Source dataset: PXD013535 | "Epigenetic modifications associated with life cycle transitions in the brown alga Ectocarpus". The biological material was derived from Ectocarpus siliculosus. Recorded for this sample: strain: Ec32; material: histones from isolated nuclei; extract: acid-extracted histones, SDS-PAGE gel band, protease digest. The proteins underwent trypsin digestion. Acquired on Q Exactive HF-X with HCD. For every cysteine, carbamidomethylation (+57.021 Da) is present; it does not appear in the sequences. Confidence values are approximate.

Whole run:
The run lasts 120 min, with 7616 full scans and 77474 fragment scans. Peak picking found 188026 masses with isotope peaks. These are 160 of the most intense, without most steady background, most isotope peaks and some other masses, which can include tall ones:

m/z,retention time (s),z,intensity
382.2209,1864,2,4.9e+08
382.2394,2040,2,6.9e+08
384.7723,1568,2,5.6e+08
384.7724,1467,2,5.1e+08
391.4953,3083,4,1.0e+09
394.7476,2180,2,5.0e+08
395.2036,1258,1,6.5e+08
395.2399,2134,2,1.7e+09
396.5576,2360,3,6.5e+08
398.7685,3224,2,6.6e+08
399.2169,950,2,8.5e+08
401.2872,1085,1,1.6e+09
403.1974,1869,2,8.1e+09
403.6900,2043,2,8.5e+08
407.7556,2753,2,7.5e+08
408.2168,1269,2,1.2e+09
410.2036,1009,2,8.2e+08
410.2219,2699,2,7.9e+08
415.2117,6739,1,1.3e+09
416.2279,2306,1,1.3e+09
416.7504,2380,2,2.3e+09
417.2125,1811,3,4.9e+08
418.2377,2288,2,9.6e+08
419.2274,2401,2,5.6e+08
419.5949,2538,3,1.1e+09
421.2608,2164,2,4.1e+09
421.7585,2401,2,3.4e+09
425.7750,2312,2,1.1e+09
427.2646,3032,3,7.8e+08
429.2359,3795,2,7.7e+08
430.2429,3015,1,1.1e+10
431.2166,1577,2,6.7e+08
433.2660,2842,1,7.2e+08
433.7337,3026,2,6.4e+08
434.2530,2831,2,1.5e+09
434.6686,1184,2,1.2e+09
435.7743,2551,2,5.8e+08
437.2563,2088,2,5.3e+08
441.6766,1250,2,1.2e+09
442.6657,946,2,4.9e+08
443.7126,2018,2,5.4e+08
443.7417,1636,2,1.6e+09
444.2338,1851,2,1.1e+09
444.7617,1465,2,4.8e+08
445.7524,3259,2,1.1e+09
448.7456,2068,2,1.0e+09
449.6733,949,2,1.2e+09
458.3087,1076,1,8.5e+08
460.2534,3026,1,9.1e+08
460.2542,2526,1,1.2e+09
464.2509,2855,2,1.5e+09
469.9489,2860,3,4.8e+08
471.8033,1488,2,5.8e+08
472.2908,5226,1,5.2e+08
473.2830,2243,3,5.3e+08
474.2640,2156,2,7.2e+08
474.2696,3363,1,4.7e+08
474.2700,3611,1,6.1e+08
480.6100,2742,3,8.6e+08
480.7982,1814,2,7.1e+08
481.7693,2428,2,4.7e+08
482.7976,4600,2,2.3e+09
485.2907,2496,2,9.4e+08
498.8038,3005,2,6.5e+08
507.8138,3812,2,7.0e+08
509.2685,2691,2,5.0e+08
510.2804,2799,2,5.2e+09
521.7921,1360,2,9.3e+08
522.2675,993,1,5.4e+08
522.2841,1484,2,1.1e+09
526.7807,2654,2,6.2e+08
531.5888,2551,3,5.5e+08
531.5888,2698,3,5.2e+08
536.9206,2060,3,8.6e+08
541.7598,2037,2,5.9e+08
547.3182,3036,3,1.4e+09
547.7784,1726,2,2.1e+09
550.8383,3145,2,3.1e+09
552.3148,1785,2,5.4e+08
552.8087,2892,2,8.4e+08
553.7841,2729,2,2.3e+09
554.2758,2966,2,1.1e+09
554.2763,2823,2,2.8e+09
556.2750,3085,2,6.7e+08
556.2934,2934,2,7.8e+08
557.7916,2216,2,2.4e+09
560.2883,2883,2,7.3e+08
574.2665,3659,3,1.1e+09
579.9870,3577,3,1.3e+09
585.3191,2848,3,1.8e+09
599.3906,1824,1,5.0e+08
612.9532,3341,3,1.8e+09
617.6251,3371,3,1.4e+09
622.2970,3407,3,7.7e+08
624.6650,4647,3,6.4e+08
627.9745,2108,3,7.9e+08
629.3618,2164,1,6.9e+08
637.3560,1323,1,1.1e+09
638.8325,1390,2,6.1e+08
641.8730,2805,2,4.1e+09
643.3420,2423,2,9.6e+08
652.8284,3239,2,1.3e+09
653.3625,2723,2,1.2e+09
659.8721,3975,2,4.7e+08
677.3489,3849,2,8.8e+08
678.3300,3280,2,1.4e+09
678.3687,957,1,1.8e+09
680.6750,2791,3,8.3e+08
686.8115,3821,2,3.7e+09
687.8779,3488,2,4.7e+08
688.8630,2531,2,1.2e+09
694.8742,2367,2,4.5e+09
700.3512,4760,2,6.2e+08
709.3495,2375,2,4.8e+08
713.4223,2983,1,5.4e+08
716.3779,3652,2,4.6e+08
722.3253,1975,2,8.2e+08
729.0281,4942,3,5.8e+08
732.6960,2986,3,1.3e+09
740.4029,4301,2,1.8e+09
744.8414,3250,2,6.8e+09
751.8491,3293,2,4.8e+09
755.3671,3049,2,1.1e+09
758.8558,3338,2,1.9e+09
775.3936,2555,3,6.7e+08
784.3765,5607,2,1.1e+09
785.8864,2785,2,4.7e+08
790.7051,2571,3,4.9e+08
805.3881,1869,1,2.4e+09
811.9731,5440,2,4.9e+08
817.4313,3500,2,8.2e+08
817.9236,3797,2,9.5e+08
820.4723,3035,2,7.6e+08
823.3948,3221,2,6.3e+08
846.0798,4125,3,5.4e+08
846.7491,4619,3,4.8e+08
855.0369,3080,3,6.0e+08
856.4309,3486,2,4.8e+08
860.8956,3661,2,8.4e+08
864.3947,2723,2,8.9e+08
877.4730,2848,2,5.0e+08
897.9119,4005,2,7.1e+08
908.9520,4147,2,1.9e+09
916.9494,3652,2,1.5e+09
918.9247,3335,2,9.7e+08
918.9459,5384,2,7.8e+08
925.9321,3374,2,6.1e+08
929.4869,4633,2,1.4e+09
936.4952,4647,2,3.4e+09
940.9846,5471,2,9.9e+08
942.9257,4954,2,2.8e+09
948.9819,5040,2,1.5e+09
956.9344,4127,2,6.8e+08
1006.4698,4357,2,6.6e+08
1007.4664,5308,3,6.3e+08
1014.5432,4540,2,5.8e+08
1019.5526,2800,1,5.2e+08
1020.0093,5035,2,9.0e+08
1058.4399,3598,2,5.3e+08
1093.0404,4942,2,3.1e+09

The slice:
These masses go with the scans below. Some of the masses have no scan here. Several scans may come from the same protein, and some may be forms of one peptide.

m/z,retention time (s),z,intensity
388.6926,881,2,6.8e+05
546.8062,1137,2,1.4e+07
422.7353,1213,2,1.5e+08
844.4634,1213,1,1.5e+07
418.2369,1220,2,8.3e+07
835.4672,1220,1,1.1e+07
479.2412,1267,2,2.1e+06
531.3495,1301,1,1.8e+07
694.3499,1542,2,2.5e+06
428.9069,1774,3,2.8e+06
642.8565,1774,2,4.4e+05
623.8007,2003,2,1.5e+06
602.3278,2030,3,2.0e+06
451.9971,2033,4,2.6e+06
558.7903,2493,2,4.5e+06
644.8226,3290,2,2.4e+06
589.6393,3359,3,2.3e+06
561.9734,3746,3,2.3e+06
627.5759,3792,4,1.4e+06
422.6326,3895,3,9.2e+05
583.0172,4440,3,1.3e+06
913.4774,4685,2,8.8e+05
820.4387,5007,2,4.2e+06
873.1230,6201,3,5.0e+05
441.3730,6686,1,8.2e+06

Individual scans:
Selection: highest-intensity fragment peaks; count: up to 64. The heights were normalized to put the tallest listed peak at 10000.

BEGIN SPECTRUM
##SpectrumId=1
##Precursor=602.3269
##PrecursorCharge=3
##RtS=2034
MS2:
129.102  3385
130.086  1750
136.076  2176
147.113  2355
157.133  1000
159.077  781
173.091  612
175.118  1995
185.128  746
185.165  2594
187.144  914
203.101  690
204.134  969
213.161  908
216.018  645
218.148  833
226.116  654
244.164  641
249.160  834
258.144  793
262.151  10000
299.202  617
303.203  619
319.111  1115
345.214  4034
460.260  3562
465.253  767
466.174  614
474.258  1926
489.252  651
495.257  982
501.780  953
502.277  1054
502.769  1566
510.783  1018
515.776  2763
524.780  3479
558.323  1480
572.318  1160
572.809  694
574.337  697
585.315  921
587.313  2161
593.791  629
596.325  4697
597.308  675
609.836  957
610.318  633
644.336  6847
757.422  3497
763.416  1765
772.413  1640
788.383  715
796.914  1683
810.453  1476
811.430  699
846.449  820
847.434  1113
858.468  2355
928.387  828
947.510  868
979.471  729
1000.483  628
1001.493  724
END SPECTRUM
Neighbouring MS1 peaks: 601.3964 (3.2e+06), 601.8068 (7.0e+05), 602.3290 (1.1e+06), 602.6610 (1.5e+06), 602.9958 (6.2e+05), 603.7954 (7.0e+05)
Rank 1: LVERPQSHTIGPLDSR, 0.99
Source protein: Coatomer subunit beta (CPC24, D7G7C5)
Peak assignments: 175.118 (y1) | 185.165 (a2) | 213.161 (b2) | 262.151 (y2) | 465.253 (b8-H2O(2+)) | 474.258 (b8(2+)) | 515.776 (b9-H2O(2+)) | 524.780 (b9(2+)) | 572.318 (b10-H2O(2+)) | 572.809 (b10-NH3(2+)) | 587.313 (y5) | 596.325 (parent-H2O(3+)) | 597.308 (y11-NH3(2+)) | 609.836 (b11(2+)) | 644.336 (y6) | 757.422 (y7) | 763.416 (b14-H2O(2+)) | 772.413 (b14(2+)) | 796.914 (y14(2+)) | 810.453 (b7) | 846.449 (y15(2+)) | 858.468 (y8) | 947.510 (b8)

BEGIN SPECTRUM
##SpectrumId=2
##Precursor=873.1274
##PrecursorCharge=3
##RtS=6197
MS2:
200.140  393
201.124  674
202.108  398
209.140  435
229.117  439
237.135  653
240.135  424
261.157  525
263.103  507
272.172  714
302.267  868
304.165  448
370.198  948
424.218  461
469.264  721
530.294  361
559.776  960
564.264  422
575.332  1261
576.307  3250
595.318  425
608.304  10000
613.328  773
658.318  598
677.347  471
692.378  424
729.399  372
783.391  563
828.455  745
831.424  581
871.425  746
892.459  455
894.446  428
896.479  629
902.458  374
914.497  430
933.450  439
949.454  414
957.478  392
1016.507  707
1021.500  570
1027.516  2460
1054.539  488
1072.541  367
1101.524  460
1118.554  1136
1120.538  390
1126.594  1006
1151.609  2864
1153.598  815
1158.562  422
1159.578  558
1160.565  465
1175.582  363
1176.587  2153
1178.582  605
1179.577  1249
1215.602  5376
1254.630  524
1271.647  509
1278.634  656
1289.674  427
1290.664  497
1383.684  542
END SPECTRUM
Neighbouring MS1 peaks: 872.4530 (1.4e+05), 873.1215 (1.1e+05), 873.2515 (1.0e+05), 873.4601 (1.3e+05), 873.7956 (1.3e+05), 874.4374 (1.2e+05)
Rank 1: SVGQQITSIFDLIPPETQLVM(ox)ER, 0.90
Source protein: Uncharacterized protein (Esi_0005_0009, D8LNL5)
Peak assignments: 201.124 (internal SI) | 229.117 (internal DL) | 263.103 (internal FD) | 304.165 (y2) | 559.776 (y9(2+)) | 576.307 (y10-CH4SO(2+)) | 595.318 (b6-H2O) | 608.304 (y10(2+)) | 613.328 (b6) | 783.391 (b8-H2O) | 828.455 (y7-CH4SO) | 892.459 (y7) | 896.479 (b9-H2O) | 914.497 (b9) | 1021.500 (y8) | 1101.524 (y9-NH3) | 1118.554 (y9) | 1151.609 (y10-CH4SO) | 1158.562 (b11-H2O) | 1159.578 (b11-NH3) | 1176.587 (b11) | 1215.602 (y10) | 1271.647 (b12-H2O) | 1289.674 (b12)

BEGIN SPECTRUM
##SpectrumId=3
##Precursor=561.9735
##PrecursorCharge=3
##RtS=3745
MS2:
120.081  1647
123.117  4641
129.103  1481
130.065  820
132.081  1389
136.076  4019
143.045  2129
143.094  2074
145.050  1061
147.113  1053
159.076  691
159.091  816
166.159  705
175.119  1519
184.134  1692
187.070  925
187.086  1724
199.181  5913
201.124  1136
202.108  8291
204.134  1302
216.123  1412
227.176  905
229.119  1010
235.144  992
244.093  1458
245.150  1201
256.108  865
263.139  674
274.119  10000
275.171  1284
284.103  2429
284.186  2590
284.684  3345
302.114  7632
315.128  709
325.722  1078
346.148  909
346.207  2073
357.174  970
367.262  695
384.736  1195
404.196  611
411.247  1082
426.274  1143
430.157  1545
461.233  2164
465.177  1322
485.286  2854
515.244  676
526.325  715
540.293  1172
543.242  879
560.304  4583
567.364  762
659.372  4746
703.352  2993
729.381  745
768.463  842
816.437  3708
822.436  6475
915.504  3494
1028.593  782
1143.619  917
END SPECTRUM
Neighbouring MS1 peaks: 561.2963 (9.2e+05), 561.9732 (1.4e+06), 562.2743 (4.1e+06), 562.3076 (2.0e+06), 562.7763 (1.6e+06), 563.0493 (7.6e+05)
Rank 1: LIGEQDIVLYEHVR, 0.99
Source protein: Pyrophosphate-dependent phosphofructose kinase (Esi_0437_0013, D7G165)
Peak assignments: 136.076 (imm(Y)) | 175.119 (y1) | 199.181 (a2) | 227.176 (b2) | 411.247 (y3) | 430.157 (internal GEQD) | 540.293 (y4) | 703.352 (y5) | 729.381 (y12(2+)) | 816.437 (y6) | 915.504 (y7) | 1028.593 (y8) | 1143.619 (y9)
Probably mixed in: DWYVVDAAGK (2+), giving 147.113 (y1) | 204.134 (y2) | 275.171 (y3) | 302.114 (b2) | 346.207 (y4) | 461.233 (y5) | 465.177 (b3) | 560.304 (y6) | 659.372 (y7) | 822.436 (y8)

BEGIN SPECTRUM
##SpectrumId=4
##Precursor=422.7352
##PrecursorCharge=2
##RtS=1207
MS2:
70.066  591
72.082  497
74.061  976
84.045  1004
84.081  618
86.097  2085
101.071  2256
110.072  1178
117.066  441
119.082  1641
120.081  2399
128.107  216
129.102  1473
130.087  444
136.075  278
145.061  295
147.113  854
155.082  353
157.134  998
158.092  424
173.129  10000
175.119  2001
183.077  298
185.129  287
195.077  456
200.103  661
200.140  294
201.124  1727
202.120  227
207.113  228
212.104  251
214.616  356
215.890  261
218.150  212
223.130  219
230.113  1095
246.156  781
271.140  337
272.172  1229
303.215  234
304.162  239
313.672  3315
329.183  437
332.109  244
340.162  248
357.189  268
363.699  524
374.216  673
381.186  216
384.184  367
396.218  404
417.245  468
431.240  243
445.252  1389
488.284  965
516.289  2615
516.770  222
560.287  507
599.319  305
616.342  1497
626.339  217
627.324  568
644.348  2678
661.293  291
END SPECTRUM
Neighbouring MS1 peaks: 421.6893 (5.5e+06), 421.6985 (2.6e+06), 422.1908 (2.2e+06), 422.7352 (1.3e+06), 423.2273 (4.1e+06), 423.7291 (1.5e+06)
Rank 1: SIQAAQAR, 0.95
Source protein: Uncharacterized protein (Esi_0011_0154, D8LCQ4)
Peak assignments: 84.045 (imm(Q-NH3)) | 86.097 (imm(L/I)) | 101.071 (imm(Q)) | 158.092 (y1-NH3) | 173.129 (a2) | 175.119 (y1) | 200.103 (internal QA) | 201.124 (b2) | 214.616 (y4-NH3(2+)) | 223.130 (y4(2+)) | 246.156 (y2) | 271.140 (internal QAA) | 329.183 (b3) | 357.189 (y3-NH3) | 374.216 (y3) | 445.252 (y4) | 516.289 (y5) | 599.319 (b6) | 627.324 (y6-NH3) | 644.348 (y6)

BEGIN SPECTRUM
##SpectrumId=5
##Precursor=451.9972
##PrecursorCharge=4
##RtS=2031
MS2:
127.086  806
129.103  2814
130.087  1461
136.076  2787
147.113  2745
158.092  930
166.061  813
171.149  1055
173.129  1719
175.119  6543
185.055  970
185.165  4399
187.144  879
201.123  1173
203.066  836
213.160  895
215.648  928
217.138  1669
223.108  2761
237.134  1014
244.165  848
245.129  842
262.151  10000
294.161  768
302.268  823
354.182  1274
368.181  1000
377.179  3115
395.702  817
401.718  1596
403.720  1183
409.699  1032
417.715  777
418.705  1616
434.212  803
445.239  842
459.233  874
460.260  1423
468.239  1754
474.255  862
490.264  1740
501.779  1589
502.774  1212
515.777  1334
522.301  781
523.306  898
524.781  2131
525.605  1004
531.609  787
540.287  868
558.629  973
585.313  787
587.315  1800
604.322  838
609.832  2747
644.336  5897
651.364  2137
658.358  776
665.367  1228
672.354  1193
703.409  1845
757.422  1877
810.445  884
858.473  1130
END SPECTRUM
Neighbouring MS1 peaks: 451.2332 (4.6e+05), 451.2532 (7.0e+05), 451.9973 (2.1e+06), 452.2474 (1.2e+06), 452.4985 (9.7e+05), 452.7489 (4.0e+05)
The same neutral mass as scan 1, at another charge and at about the same time. Recurring here: scan 1's b9(2+), b11(2+), y1, y2, y5, y6, y7 and y8.
Rank 1: LVERPQSHTIGPLDSR, 0.99
Source protein: Coatomer subunit beta (CPC24, D7G7C5)
Peak assignments: 158.092 (y1-NH3) | 175.119 (y1) | 185.055 (internal DS-H2O) | 185.165 (a2) | 203.066 (internal DS) | 213.160 (b2) | 245.129 (y2-NH3) | 262.151 (y2) | 294.161 (y5(2+)) | 377.179 (y3) | 474.255 (b8(2+)) | 490.264 (y4) | 515.777 (b9-H2O(2+)) | 524.781 (b9(2+)) | 531.609 (y14(3+)) | 587.315 (y5) | 609.832 (b11(2+)) | 644.336 (y6) | 658.358 (b12(2+)) | 757.422 (y7) | 810.445 (b7) | 858.473 (y8)

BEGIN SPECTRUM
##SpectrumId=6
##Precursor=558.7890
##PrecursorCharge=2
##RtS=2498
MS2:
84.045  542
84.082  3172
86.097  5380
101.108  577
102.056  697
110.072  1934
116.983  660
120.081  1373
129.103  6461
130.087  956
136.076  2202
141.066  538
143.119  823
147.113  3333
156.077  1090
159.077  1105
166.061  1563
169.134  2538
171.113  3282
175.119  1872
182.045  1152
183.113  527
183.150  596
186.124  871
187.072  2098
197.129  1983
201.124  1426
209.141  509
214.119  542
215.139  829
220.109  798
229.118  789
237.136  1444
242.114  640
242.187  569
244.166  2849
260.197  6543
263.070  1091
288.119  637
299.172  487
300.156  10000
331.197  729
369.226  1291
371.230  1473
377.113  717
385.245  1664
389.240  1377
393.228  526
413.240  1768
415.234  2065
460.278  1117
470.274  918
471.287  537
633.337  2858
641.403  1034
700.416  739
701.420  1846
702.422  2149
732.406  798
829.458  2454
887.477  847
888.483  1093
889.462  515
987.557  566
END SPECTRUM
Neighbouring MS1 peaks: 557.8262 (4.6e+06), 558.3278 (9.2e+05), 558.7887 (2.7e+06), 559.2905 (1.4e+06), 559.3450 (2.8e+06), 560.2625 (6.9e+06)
Rank 1: DM(ox)NVAVAGVPK, 0.90
Source protein: Pyrophosphate-dependent phosphofructose kinase (Esi_0437_0013, D7G165)
Peak assignments: 84.082 (imm(K-NH3)) | 101.108 (imm(K)) | 129.103 (y1-H2O) | 130.087 (y1-NH3) | 147.113 (y1) | 244.166 (y2) | 263.070 (b2) | 377.113 (b3) | 641.403 (y7)

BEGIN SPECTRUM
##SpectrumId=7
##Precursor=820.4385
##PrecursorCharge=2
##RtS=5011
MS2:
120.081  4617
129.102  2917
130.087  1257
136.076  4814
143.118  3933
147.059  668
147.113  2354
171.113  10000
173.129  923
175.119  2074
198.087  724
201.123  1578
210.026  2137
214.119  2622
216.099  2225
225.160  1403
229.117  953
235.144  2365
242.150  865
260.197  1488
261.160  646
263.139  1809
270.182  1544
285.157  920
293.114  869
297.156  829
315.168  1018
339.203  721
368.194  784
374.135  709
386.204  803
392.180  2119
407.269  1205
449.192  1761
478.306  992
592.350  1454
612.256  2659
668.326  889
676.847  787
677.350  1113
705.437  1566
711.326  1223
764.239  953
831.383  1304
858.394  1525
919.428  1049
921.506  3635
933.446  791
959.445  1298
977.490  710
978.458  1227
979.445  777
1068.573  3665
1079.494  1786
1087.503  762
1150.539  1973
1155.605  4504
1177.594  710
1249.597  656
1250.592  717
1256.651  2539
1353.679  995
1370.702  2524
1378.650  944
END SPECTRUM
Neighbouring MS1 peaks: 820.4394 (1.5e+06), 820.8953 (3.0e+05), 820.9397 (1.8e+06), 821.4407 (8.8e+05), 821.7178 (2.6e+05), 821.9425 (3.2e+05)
Rank 1: VAVNTSFTDLNAFLK, 0.99
Source protein: Coatomer subunit beta (CPC24, D7G7C5)
Peak assignments: 120.081 (imm(F)) | 129.102 (y1-H2O) | 130.087 (y1-NH3) | 143.118 (a2) | 147.113 (y1) | 171.113 (b2) | 198.087 (internal NT-H2O) | 201.123 (internal DL-CO) | 214.119 (internal VN) | 216.099 (internal NT) | 229.117 (internal DL) | 260.197 (y2) | 261.160 (internal FL) | 270.182 (b3) | 285.157 (internal AVN) | 297.156 (internal VNT-H2O) | 315.168 (internal VNT) | 386.204 (internal AVNT) | 407.269 (y3) | 478.306 (y4) | 592.350 (y5) | 676.847 (y12-H2O(2+)) | 677.350 (y12-H2O(2+)+i) | 705.437 (y6) | 921.506 (y8) | 1068.573 (y9) | 1155.605 (y10) | 1256.651 (y11) | 1353.679 (y12-NH3) | 1370.702 (y12)

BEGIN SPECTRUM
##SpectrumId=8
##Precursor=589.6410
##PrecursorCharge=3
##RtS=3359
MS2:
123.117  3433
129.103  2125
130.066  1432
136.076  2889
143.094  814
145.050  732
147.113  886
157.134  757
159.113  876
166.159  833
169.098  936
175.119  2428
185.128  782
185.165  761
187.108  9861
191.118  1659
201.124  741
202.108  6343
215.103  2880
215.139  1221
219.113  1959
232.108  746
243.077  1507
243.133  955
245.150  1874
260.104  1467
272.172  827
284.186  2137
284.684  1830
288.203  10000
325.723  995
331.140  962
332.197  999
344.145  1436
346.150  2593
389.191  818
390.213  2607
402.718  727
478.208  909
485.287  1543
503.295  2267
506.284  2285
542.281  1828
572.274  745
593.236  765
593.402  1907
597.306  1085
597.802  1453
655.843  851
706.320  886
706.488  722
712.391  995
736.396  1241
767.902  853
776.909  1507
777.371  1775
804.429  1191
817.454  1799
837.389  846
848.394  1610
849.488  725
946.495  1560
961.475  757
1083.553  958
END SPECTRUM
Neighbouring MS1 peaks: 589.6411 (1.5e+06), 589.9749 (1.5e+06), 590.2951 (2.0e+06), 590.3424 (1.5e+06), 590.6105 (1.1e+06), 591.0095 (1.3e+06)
Rank 1: DVELVQHEGGSILGSAR, 0.99
Source protein: Pyrophosphate-dependent phosphofructose kinase (Esi_0437_0013, D7G165)
Peak assignments: 175.119 (y1) | 187.108 (a2) | 215.103 (b2) | 344.145 (b3) | 390.213 (y4) | 485.287 (y5-H2O) | 503.295 (y5) | 542.281 (y11(2+)) | 597.306 (y12-H2O(2+)) | 597.802 (y12-NH3(2+)) | 655.843 (y13(2+)) | 712.391 (y14(2+)) | 767.902 (y15-H2O(2+)) | 776.909 (y15(2+)) | 817.454 (y9) | 946.495 (y10) | 1083.553 (y11)

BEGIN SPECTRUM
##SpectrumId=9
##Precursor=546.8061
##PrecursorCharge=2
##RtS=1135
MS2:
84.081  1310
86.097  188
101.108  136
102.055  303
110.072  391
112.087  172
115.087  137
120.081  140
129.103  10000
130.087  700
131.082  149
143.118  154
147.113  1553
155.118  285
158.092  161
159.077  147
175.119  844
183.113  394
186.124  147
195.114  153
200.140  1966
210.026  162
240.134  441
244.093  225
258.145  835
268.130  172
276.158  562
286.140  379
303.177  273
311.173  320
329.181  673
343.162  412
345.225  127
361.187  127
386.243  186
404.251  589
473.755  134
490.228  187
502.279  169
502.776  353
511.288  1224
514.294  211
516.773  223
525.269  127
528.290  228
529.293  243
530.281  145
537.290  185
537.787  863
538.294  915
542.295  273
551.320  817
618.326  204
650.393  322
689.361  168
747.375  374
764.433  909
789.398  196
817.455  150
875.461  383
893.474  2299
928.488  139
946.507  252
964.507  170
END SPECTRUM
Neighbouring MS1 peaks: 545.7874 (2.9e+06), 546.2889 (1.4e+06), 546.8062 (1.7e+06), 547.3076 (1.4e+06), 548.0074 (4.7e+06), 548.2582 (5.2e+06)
Rank 1: AKENVFKEK, 0.99
Source protein: Uncharacterized protein (Esi_0011_0154, D8LCQ4)
Peak assignments: 84.081 (imm(K-NH3)) | 101.108 (imm(K)) | 102.055 (imm(E)) | 120.081 (imm(F)) | 129.103 (y1-H2O) | 130.087 (y1-NH3) | 147.113 (y1) | 183.113 (b2-NH3) | 200.140 (b2) | 244.093 (internal EN) | 258.145 (y2-H2O) | 276.158 (y2) | 311.173 (b3-H2O) | 329.181 (b3) | 343.162 (internal ENV) | 361.187 (internal NVF) | 386.243 (y3-H2O) | 404.251 (y3) | 473.755 (b8(2+)) | 490.228 (internal ENVF) | 502.279 (y8-H2O(2+)) | 502.776 (y8-NH3(2+)) | 511.288 (y8(2+)) | 525.269 (b5-NH3) | 538.294 (parent-NH3(2+)) | 542.295 (b5) | 551.320 (y4) | 650.393 (y5) | 689.361 (b6) | 764.433 (y6) | 817.455 (b7) | 875.461 (y7-H2O) | 893.474 (y7) | 928.488 (b8-H2O) | 946.507 (b8)

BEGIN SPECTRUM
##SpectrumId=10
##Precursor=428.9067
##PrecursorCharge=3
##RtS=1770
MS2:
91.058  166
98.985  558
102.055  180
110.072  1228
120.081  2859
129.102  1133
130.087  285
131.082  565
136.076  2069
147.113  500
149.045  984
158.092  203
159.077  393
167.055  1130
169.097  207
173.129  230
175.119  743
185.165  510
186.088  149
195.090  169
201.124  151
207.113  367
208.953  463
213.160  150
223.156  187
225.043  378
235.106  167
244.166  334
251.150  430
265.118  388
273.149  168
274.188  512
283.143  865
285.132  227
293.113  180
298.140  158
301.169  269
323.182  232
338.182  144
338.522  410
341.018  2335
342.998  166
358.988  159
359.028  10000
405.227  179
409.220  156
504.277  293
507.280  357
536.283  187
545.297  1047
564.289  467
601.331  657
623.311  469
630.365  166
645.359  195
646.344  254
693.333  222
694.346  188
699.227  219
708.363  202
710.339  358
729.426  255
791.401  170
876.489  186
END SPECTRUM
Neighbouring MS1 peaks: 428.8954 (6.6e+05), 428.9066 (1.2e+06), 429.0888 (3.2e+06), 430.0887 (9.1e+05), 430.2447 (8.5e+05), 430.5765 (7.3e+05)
Rank 1: ASLHFKPTEVR, 0.99
Source protein: Pyrophosphate-dependent phosphofructose kinase (Esi_0437_0013, D7G165)
Peak assignments: 102.055 (imm(E)) | 110.072 (imm(H)) | 120.081 (imm(F)) | 131.082 (a2) | 158.092 (y1-NH3) | 159.077 (b2) | 175.119 (y1) | 244.166 (a3) | 274.188 (y2) | 301.169 (y5(2+)) | 338.182 (internal SLH) | 338.522 (y8(3+)) | 405.227 (y10(3+)) | 409.220 (b4) | 504.277 (y4) | 507.280 (y8(2+)) | 601.331 (y5) | 729.426 (y6) | 876.489 (y7)

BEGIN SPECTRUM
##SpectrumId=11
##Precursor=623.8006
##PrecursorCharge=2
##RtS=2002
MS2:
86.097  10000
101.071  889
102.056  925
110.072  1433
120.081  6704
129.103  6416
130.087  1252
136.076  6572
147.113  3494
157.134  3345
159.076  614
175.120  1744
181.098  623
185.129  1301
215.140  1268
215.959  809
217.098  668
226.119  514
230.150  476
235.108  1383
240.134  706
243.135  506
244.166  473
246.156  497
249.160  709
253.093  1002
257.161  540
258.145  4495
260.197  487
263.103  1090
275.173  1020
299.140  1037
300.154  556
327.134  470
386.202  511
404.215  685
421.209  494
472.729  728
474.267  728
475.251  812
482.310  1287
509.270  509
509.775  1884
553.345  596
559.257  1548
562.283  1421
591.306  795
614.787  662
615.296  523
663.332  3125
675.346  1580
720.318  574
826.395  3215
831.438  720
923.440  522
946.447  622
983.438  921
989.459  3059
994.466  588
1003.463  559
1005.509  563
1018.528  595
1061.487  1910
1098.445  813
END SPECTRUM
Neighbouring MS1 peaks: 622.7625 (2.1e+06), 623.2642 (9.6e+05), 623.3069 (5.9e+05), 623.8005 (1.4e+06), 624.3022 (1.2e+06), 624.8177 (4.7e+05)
Rank 1: SGIYYTSAEQK, 0.99
Source protein: peptide-methionine (S)-S-oxide reductase (MSRA, D8LJZ0)
Peak assignments: 86.097 (imm(L/I)) | 101.071 (imm(Q)) | 102.056 (imm(E)) | 129.103 (y1-H2O) | 130.087 (y1-NH3) | 136.076 (imm(Y)) | 147.113 (y1) | 159.076 (internal SA) | 230.150 (a3) | 240.134 (b3-H2O) | 257.161 (y2-H2O) | 258.145 (b3) | 275.173 (y2) | 299.140 (internal YY-CO) | 327.134 (internal YY) | 386.202 (y3-H2O) | 404.215 (y3) | 421.209 (b4) | 475.251 (y4) | 562.283 (y5) | 663.332 (y6) | 826.395 (y7) | 989.459 (y8)

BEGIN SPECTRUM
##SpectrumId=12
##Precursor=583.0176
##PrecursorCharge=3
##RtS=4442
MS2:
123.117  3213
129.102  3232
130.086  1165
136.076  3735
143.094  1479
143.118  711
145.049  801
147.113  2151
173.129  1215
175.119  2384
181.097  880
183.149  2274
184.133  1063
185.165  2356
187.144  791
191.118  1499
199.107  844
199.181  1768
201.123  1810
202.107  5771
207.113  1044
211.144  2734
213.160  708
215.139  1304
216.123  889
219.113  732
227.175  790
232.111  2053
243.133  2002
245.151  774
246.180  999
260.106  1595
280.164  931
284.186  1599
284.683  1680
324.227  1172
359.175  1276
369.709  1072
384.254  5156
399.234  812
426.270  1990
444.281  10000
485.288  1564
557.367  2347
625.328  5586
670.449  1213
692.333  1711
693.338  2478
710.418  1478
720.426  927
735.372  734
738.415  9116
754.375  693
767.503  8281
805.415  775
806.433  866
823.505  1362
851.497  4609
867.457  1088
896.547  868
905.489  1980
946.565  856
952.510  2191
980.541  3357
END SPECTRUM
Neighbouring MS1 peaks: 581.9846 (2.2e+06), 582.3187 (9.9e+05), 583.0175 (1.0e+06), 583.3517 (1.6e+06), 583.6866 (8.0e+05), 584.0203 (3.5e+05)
Rank 1: LREPELLEPLIPTVK, 0.99
Source protein: Coatomer subunit beta (CPC24, D7G7C5)
Peak assignments: 129.102 (y1-H2O) | 130.086 (y1-NH3) | 147.113 (y1) | 173.129 (internal TV-CO) | 181.097 (internal PT-H2O) | 183.149 (internal PL-CO) | 191.118 (b3-H2O(2+)) | 199.107 (internal PT) | 199.181 (internal LL-CO) | 201.123 (internal TV) | 211.144 (internal PL) | 215.139 (internal EL-CO) | 227.175 (internal LL) | 243.133 (internal EL) | 246.180 (y2) | 324.227 (internal PLI) | 369.709 (b6(2+)) | 384.254 (y7(2+)) | 399.234 (b3) | 426.270 (y4-H2O) | 444.281 (y4) | 557.367 (y5) | 625.328 (b5) | 670.449 (y6) | 710.418 (a6) | 738.415 (b6) | 767.503 (y7) | 823.505 (a7) | 851.497 (b7) | 896.547 (y8) | 980.541 (b8)

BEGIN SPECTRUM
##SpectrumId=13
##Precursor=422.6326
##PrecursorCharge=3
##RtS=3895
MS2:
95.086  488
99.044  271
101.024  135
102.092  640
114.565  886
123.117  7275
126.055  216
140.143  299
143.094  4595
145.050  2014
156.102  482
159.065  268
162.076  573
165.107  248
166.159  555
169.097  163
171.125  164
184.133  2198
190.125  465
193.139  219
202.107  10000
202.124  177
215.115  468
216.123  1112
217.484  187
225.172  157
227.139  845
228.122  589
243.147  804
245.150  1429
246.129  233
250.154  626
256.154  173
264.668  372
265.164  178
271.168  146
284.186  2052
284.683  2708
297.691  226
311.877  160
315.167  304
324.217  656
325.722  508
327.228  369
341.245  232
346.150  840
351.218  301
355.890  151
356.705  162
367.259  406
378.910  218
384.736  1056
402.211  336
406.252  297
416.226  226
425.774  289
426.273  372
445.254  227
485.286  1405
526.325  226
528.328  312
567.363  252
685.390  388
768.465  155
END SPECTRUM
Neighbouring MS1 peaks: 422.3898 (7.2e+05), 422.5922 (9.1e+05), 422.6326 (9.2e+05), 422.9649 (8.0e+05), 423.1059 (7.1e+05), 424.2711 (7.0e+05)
Rank 1: unidentified

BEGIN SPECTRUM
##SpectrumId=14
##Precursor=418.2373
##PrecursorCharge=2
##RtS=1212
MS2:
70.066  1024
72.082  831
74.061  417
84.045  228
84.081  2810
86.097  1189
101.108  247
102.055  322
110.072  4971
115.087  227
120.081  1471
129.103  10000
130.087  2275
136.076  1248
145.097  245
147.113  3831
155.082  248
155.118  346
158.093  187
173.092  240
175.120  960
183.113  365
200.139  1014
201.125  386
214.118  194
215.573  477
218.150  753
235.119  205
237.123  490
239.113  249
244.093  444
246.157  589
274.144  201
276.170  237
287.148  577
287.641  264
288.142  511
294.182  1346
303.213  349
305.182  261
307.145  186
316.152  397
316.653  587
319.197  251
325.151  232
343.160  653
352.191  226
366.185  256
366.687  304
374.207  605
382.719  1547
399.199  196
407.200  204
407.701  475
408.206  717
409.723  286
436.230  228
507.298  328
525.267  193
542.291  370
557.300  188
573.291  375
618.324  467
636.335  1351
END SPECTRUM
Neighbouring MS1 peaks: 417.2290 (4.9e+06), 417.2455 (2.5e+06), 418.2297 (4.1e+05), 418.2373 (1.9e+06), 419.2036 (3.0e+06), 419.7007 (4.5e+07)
Relative to scan 9, this peptide measures about 257.14 Da lighter. Recurring here: scan 9's b2, b5 and y1. Shifted by that mass, divided by the ion's charge: that scan's y4 to 294.182 (y2 here), y7 to 636.335 (y5 here), y8(2+) to 382.719 (y6(2+) here).
Rank 1: AKENVFK, 0.99
Source protein: Uncharacterized protein (Esi_0011_0154, D8LCQ4)
Peak assignments: 72.082 (imm(V)) | 84.045 (imm(E-H2O)) | 84.081 (imm(K-NH3)) | 101.108 (imm(K)) | 102.055 (imm(E)) | 120.081 (imm(F)) | 129.103 (y1-H2O) | 130.087 (y1-NH3) | 147.113 (y1) | 183.113 (b2-NH3) | 200.139 (b2) | 276.170 (y2-H2O) | 294.182 (y2) | 325.151 (internal ENV-H2O) | 343.160 (internal ENV) | 374.207 (y6-NH3(2+)) | 382.719 (y6(2+)) | 409.723 (parent-NH3(2+)) | 525.267 (b5-NH3) | 542.291 (b5) | 618.324 (y5-H2O) | 636.335 (y5)

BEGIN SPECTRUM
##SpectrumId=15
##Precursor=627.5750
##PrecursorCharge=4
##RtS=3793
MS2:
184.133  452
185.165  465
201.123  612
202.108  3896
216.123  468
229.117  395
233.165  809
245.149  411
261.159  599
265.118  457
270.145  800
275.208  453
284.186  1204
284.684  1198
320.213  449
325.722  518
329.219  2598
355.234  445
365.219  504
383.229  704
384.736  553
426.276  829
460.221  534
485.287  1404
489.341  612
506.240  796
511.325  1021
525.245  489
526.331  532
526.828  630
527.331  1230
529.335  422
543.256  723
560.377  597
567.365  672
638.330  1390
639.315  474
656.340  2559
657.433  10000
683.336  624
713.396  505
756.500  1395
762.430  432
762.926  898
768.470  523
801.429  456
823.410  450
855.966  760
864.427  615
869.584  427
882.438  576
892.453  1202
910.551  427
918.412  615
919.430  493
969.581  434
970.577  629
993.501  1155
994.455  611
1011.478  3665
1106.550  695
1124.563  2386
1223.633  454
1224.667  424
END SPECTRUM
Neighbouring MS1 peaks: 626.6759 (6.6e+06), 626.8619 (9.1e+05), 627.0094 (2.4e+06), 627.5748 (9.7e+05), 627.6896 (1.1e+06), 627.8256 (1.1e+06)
Rank 1: FKPSGVANLDIASDSLGSVTHYTK, 0.60; none of these, 0.40
Source protein: Pyrophosphate-dependent phosphofructose kinase (Esi_0437_0013, D7G165), if the peptide is right
Peak assignments: 639.315 (y12-NH3(2+)) | 683.336 (y13(2+)) | 801.429 (b8) | 892.453 (y8)
Probably mixed in: EYLHLPEEIVPATLKK (3+), giving 275.208 (y2) | 489.341 (y4) | 543.256 (b4) | 560.377 (y5) | 656.340 (b5) | 657.433 (y6) | 756.500 (y7) | 869.584 (y8) | 882.438 (b7) | 1011.478 (b8) | 1124.563 (b9) | 1223.633 (b10)

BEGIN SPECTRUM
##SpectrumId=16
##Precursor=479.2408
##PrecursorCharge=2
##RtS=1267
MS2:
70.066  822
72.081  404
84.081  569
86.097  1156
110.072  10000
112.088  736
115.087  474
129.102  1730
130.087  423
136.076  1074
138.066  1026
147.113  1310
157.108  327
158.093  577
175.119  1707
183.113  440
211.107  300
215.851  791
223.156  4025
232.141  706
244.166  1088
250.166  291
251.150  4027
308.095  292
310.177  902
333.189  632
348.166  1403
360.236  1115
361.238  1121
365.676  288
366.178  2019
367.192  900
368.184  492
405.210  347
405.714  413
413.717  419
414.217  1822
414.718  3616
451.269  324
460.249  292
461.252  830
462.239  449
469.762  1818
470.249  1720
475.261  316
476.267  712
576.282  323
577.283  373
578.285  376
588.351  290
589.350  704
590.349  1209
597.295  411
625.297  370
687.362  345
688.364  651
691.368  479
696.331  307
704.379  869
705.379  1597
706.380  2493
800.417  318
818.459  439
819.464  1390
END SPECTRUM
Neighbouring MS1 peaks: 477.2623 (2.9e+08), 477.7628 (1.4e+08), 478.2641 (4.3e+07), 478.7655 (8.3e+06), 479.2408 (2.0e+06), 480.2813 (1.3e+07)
Rank 1: (pyro)-QVREEASR, 0.70; none of these, 0.30
Source protein: Uncharacterized protein (Esi_0011_0154, D8LCQ4), if the peptide is right
Peak assignments: 72.081 (imm(V)) | 112.088 (imm(R-NH3)) | 157.108 (y1-H2O) | 158.093 (y1-NH3) | 175.119 (y1) | 183.113 (a2) | 211.107 (b2) | 333.189 (y3) | 365.676 (y6-NH3(2+)) | 414.718 (y7-H2O(2+)) | 462.239 (y4) | 625.297 (b5) | 696.331 (b6)

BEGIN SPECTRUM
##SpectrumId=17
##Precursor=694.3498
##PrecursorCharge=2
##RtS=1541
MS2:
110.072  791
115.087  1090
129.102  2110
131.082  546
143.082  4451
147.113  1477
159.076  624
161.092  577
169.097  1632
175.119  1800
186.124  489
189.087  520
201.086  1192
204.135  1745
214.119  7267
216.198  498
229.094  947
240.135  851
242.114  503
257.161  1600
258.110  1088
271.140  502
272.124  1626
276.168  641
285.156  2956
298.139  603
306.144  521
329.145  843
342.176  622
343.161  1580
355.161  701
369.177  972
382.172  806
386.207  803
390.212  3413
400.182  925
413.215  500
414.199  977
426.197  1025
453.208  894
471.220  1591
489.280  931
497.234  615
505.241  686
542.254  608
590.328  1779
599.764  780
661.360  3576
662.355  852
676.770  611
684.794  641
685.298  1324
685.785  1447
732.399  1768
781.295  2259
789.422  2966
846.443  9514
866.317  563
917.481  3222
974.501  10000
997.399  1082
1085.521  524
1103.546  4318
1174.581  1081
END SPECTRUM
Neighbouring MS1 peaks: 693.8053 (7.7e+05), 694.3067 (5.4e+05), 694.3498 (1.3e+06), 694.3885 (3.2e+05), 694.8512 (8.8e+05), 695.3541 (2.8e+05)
Rank 1: AAAAEGAGGAATVNTR, 0.99
Source protein: Uncharacterized protein (Esi_0005_0009, D8LNL5)
Peak assignments: 115.087 (a2) | 143.082 (b2) | 175.119 (y1) | 186.124 (a3) | 201.086 (internal AE) | 214.119 (b3) | 257.161 (a4) | 258.110 (internal AEG) | 272.124 (internal AAE) | 276.168 (y2) | 285.156 (b4) | 329.145 (internal AAEG) | 343.161 (internal AAAE) | 386.207 (y8-H2O(2+)) | 390.212 (y3) | 414.199 (b5) | 453.208 (b6-H2O) | 471.220 (b6) | 489.280 (y4) | 542.254 (b7) | 590.328 (y5) | 661.360 (y6) | 732.399 (y7) | 789.422 (y8) | 846.443 (y9) | 917.481 (y10) | 974.501 (y11) | 1103.546 (y12) | 1174.581 (y13)

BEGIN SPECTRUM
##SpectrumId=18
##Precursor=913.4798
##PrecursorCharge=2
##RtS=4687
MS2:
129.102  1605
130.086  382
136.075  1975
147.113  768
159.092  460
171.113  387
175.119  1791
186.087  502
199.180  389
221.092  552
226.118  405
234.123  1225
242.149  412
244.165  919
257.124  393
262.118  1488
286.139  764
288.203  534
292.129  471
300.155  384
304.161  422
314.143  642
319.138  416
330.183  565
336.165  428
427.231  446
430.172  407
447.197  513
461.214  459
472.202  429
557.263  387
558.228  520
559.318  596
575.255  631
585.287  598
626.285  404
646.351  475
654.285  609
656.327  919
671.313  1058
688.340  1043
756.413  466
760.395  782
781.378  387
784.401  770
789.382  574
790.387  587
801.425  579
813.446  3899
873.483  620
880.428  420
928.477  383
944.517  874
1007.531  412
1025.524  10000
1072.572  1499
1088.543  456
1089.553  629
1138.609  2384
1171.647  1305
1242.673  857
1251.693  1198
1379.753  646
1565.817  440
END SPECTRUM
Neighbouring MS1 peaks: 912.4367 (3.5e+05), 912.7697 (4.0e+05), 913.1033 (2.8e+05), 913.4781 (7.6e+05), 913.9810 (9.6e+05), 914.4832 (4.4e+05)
Rank 1: NFGQQLLPDGPELIER, 0.99
Source protein: Coatomer subunit beta (CPC24, D7G7C5)
Peak assignments: 175.119 (y1) | 186.087 (internal GQ) | 234.123 (a2) | 242.149 (internal QL) | 257.124 (internal QQ) | 262.118 (b2) | 304.161 (y2) | 314.143 (internal GQQ) | 319.138 (b3) | 427.231 (internal GQQL) | 430.172 (b4-NH3) | 447.197 (b4) | 461.214 (internal FGQQ) | 558.228 (b5-NH3) | 575.255 (b5) | 671.313 (b6-NH3) | 688.340 (b6) | 784.401 (b7-NH3) | 801.425 (b7) | 813.446 (y7) | 928.477 (y8) | 1025.524 (y9) | 1138.609 (y10) | 1251.693 (y11) | 1379.753 (y12)

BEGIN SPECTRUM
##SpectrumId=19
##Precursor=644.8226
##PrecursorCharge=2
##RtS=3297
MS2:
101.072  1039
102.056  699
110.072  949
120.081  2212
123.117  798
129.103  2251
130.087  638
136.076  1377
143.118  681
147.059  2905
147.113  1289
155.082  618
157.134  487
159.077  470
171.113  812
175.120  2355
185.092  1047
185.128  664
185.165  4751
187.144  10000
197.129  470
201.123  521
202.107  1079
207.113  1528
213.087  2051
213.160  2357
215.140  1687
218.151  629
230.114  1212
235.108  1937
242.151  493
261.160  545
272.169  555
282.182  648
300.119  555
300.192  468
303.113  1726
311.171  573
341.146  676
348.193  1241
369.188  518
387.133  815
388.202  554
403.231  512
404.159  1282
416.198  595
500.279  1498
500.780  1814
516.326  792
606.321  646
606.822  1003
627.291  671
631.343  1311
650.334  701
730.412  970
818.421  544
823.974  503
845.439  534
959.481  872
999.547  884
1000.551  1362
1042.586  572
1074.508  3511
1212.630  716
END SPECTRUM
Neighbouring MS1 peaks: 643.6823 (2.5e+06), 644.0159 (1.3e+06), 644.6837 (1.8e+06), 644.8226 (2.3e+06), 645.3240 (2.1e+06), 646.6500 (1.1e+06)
Rank 1: TIDNDVDIIDR, 0.99
Source protein: Pyrophosphate-dependent phosphofructose kinase (Esi_0437_0013, D7G165)
Peak assignments: 175.120 (y1) | 187.144 (a2) | 197.129 (b2-H2O) | 215.140 (b2) | 403.231 (y3) | 631.343 (y5) | 730.412 (y6) | 845.439 (y7) | 959.481 (y8) | 1074.508 (y9)

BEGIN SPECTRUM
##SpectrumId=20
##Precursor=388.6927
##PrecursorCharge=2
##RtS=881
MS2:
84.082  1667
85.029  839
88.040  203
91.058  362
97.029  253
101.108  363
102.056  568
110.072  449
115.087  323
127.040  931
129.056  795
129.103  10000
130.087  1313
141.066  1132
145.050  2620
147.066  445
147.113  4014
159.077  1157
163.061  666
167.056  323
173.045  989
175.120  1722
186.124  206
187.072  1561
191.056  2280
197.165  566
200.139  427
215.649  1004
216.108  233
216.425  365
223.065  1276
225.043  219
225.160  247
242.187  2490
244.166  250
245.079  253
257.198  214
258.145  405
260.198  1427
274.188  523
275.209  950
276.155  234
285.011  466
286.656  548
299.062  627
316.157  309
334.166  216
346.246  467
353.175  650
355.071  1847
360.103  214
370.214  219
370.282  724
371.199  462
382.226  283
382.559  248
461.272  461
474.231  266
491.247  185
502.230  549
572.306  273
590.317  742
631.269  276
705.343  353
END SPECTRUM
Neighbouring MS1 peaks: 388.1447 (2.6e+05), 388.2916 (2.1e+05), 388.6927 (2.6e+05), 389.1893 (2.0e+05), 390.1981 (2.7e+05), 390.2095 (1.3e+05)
Rank 1: ADEDAKK, 0.99
Source protein: Uncharacterized protein (Esi_0011_0154, D8LCQ4)
Peak assignments: 84.082 (imm(K-NH3)) | 88.040 (imm(D)) | 101.108 (imm(K)) | 102.056 (imm(E)) | 129.103 (y1-H2O) | 130.087 (y1-NH3) | 147.113 (y1) | 159.077 (a2) | 187.072 (b2) | 257.198 (y2-H2O) | 275.209 (y2) | 286.656 (y5-H2O(2+)) | 346.246 (y3) | 353.175 (y6(2+)) | 360.103 (internal DED) | 461.272 (y4) | 572.306 (y5-H2O) | 590.317 (y5) | 705.343 (y6)

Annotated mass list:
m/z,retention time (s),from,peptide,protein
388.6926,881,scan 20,ADEDAKK,Uncharacterized protein (D8LCQ4)
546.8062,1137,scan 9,AKENVFKEK,Uncharacterized protein (D8LCQ4)
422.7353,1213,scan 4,SIQAAQAR,Uncharacterized protein (D8LCQ4)
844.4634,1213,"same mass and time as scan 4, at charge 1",SIQAAQAR,Uncharacterized protein (D8LCQ4)
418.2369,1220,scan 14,AKENVFK,Uncharacterized protein (D8LCQ4)
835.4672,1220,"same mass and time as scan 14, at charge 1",AKENVFK,Uncharacterized protein (D8LCQ4)
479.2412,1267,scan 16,(pyro)-QVREEASR (uncertain),"Uncharacterized protein (D8LCQ4), if the peptide is right"
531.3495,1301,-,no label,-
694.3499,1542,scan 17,AAAAEGAGGAATVNTR,Uncharacterized protein (D8LNL5)
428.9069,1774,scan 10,ASLHFKPTEVR,Pyrophosphate-dependent phosphofructose kinase (D7G165)
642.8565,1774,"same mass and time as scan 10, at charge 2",ASLHFKPTEVR,Pyrophosphate-dependent phosphofructose kinase (D7G165)
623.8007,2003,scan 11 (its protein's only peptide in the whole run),SGIYYTSAEQK,MSRA (rests on one peptide)
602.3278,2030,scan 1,LVERPQSHTIGPLDSR,CPC24
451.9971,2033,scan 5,LVERPQSHTIGPLDSR,CPC24
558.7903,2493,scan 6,DM(ox)NVAVAGVPK,Pyrophosphate-dependent phosphofructose kinase (D7G165)
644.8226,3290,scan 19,TIDNDVDIIDR,Pyrophosphate-dependent phosphofructose kinase (D7G165)
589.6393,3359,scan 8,DVELVQHEGGSILGSAR,Pyrophosphate-dependent phosphofructose kinase (D7G165)
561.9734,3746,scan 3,LIGEQDIVLYEHVR,Pyrophosphate-dependent phosphofructose kinase (D7G165)
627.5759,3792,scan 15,FKPSGVANLDIASDSLGSVTHYTK (uncertain),"Pyrophosphate-dependent phosphofructose kinase (D7G165), if the peptide is right"
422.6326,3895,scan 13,no label,-
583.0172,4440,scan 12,LREPELLEPLIPTVK,CPC24
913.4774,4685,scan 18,NFGQQLLPDGPELIER,CPC24
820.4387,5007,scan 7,VAVNTSFTDLNAFLK,CPC24
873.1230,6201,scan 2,SVGQQITSIFDLIPPETQLVM(ox)ER,Uncharacterized protein (D8LNL5)
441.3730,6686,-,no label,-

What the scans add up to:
- Scans 1, 5, 7, 12 and 18: 4 peptides of Coatomer subunit beta (CPC24, D7G7C5). These scans cover residues 126-140, 164-179, 780-795 and 864-878 of its 967 residues.
- Scans 2 and 17: 2 peptides of Uncharacterized protein (Esi_0005_0009, D8LNL5). These scans cover residues 85-100 and 181-203 of its 285 residues.
- Scans 3, 6, 8, 10 and 19: 5 peptides of Pyrophosphate-dependent phosphofructose kinase (Esi_0437_0013, D7G165). These scans cover residues 221-234, 252-262, 319-335 and 378-399 of its 549 residues. Scan 15 may belong here too.
- Scans 4, 9, 14 and 20: 4 peptides of Uncharacterized protein (Esi_0011_0154, D8LCQ4). These scans cover residues 442-448, 453-460 and 478-486 of its 1268 residues. Scan 16 may belong here too.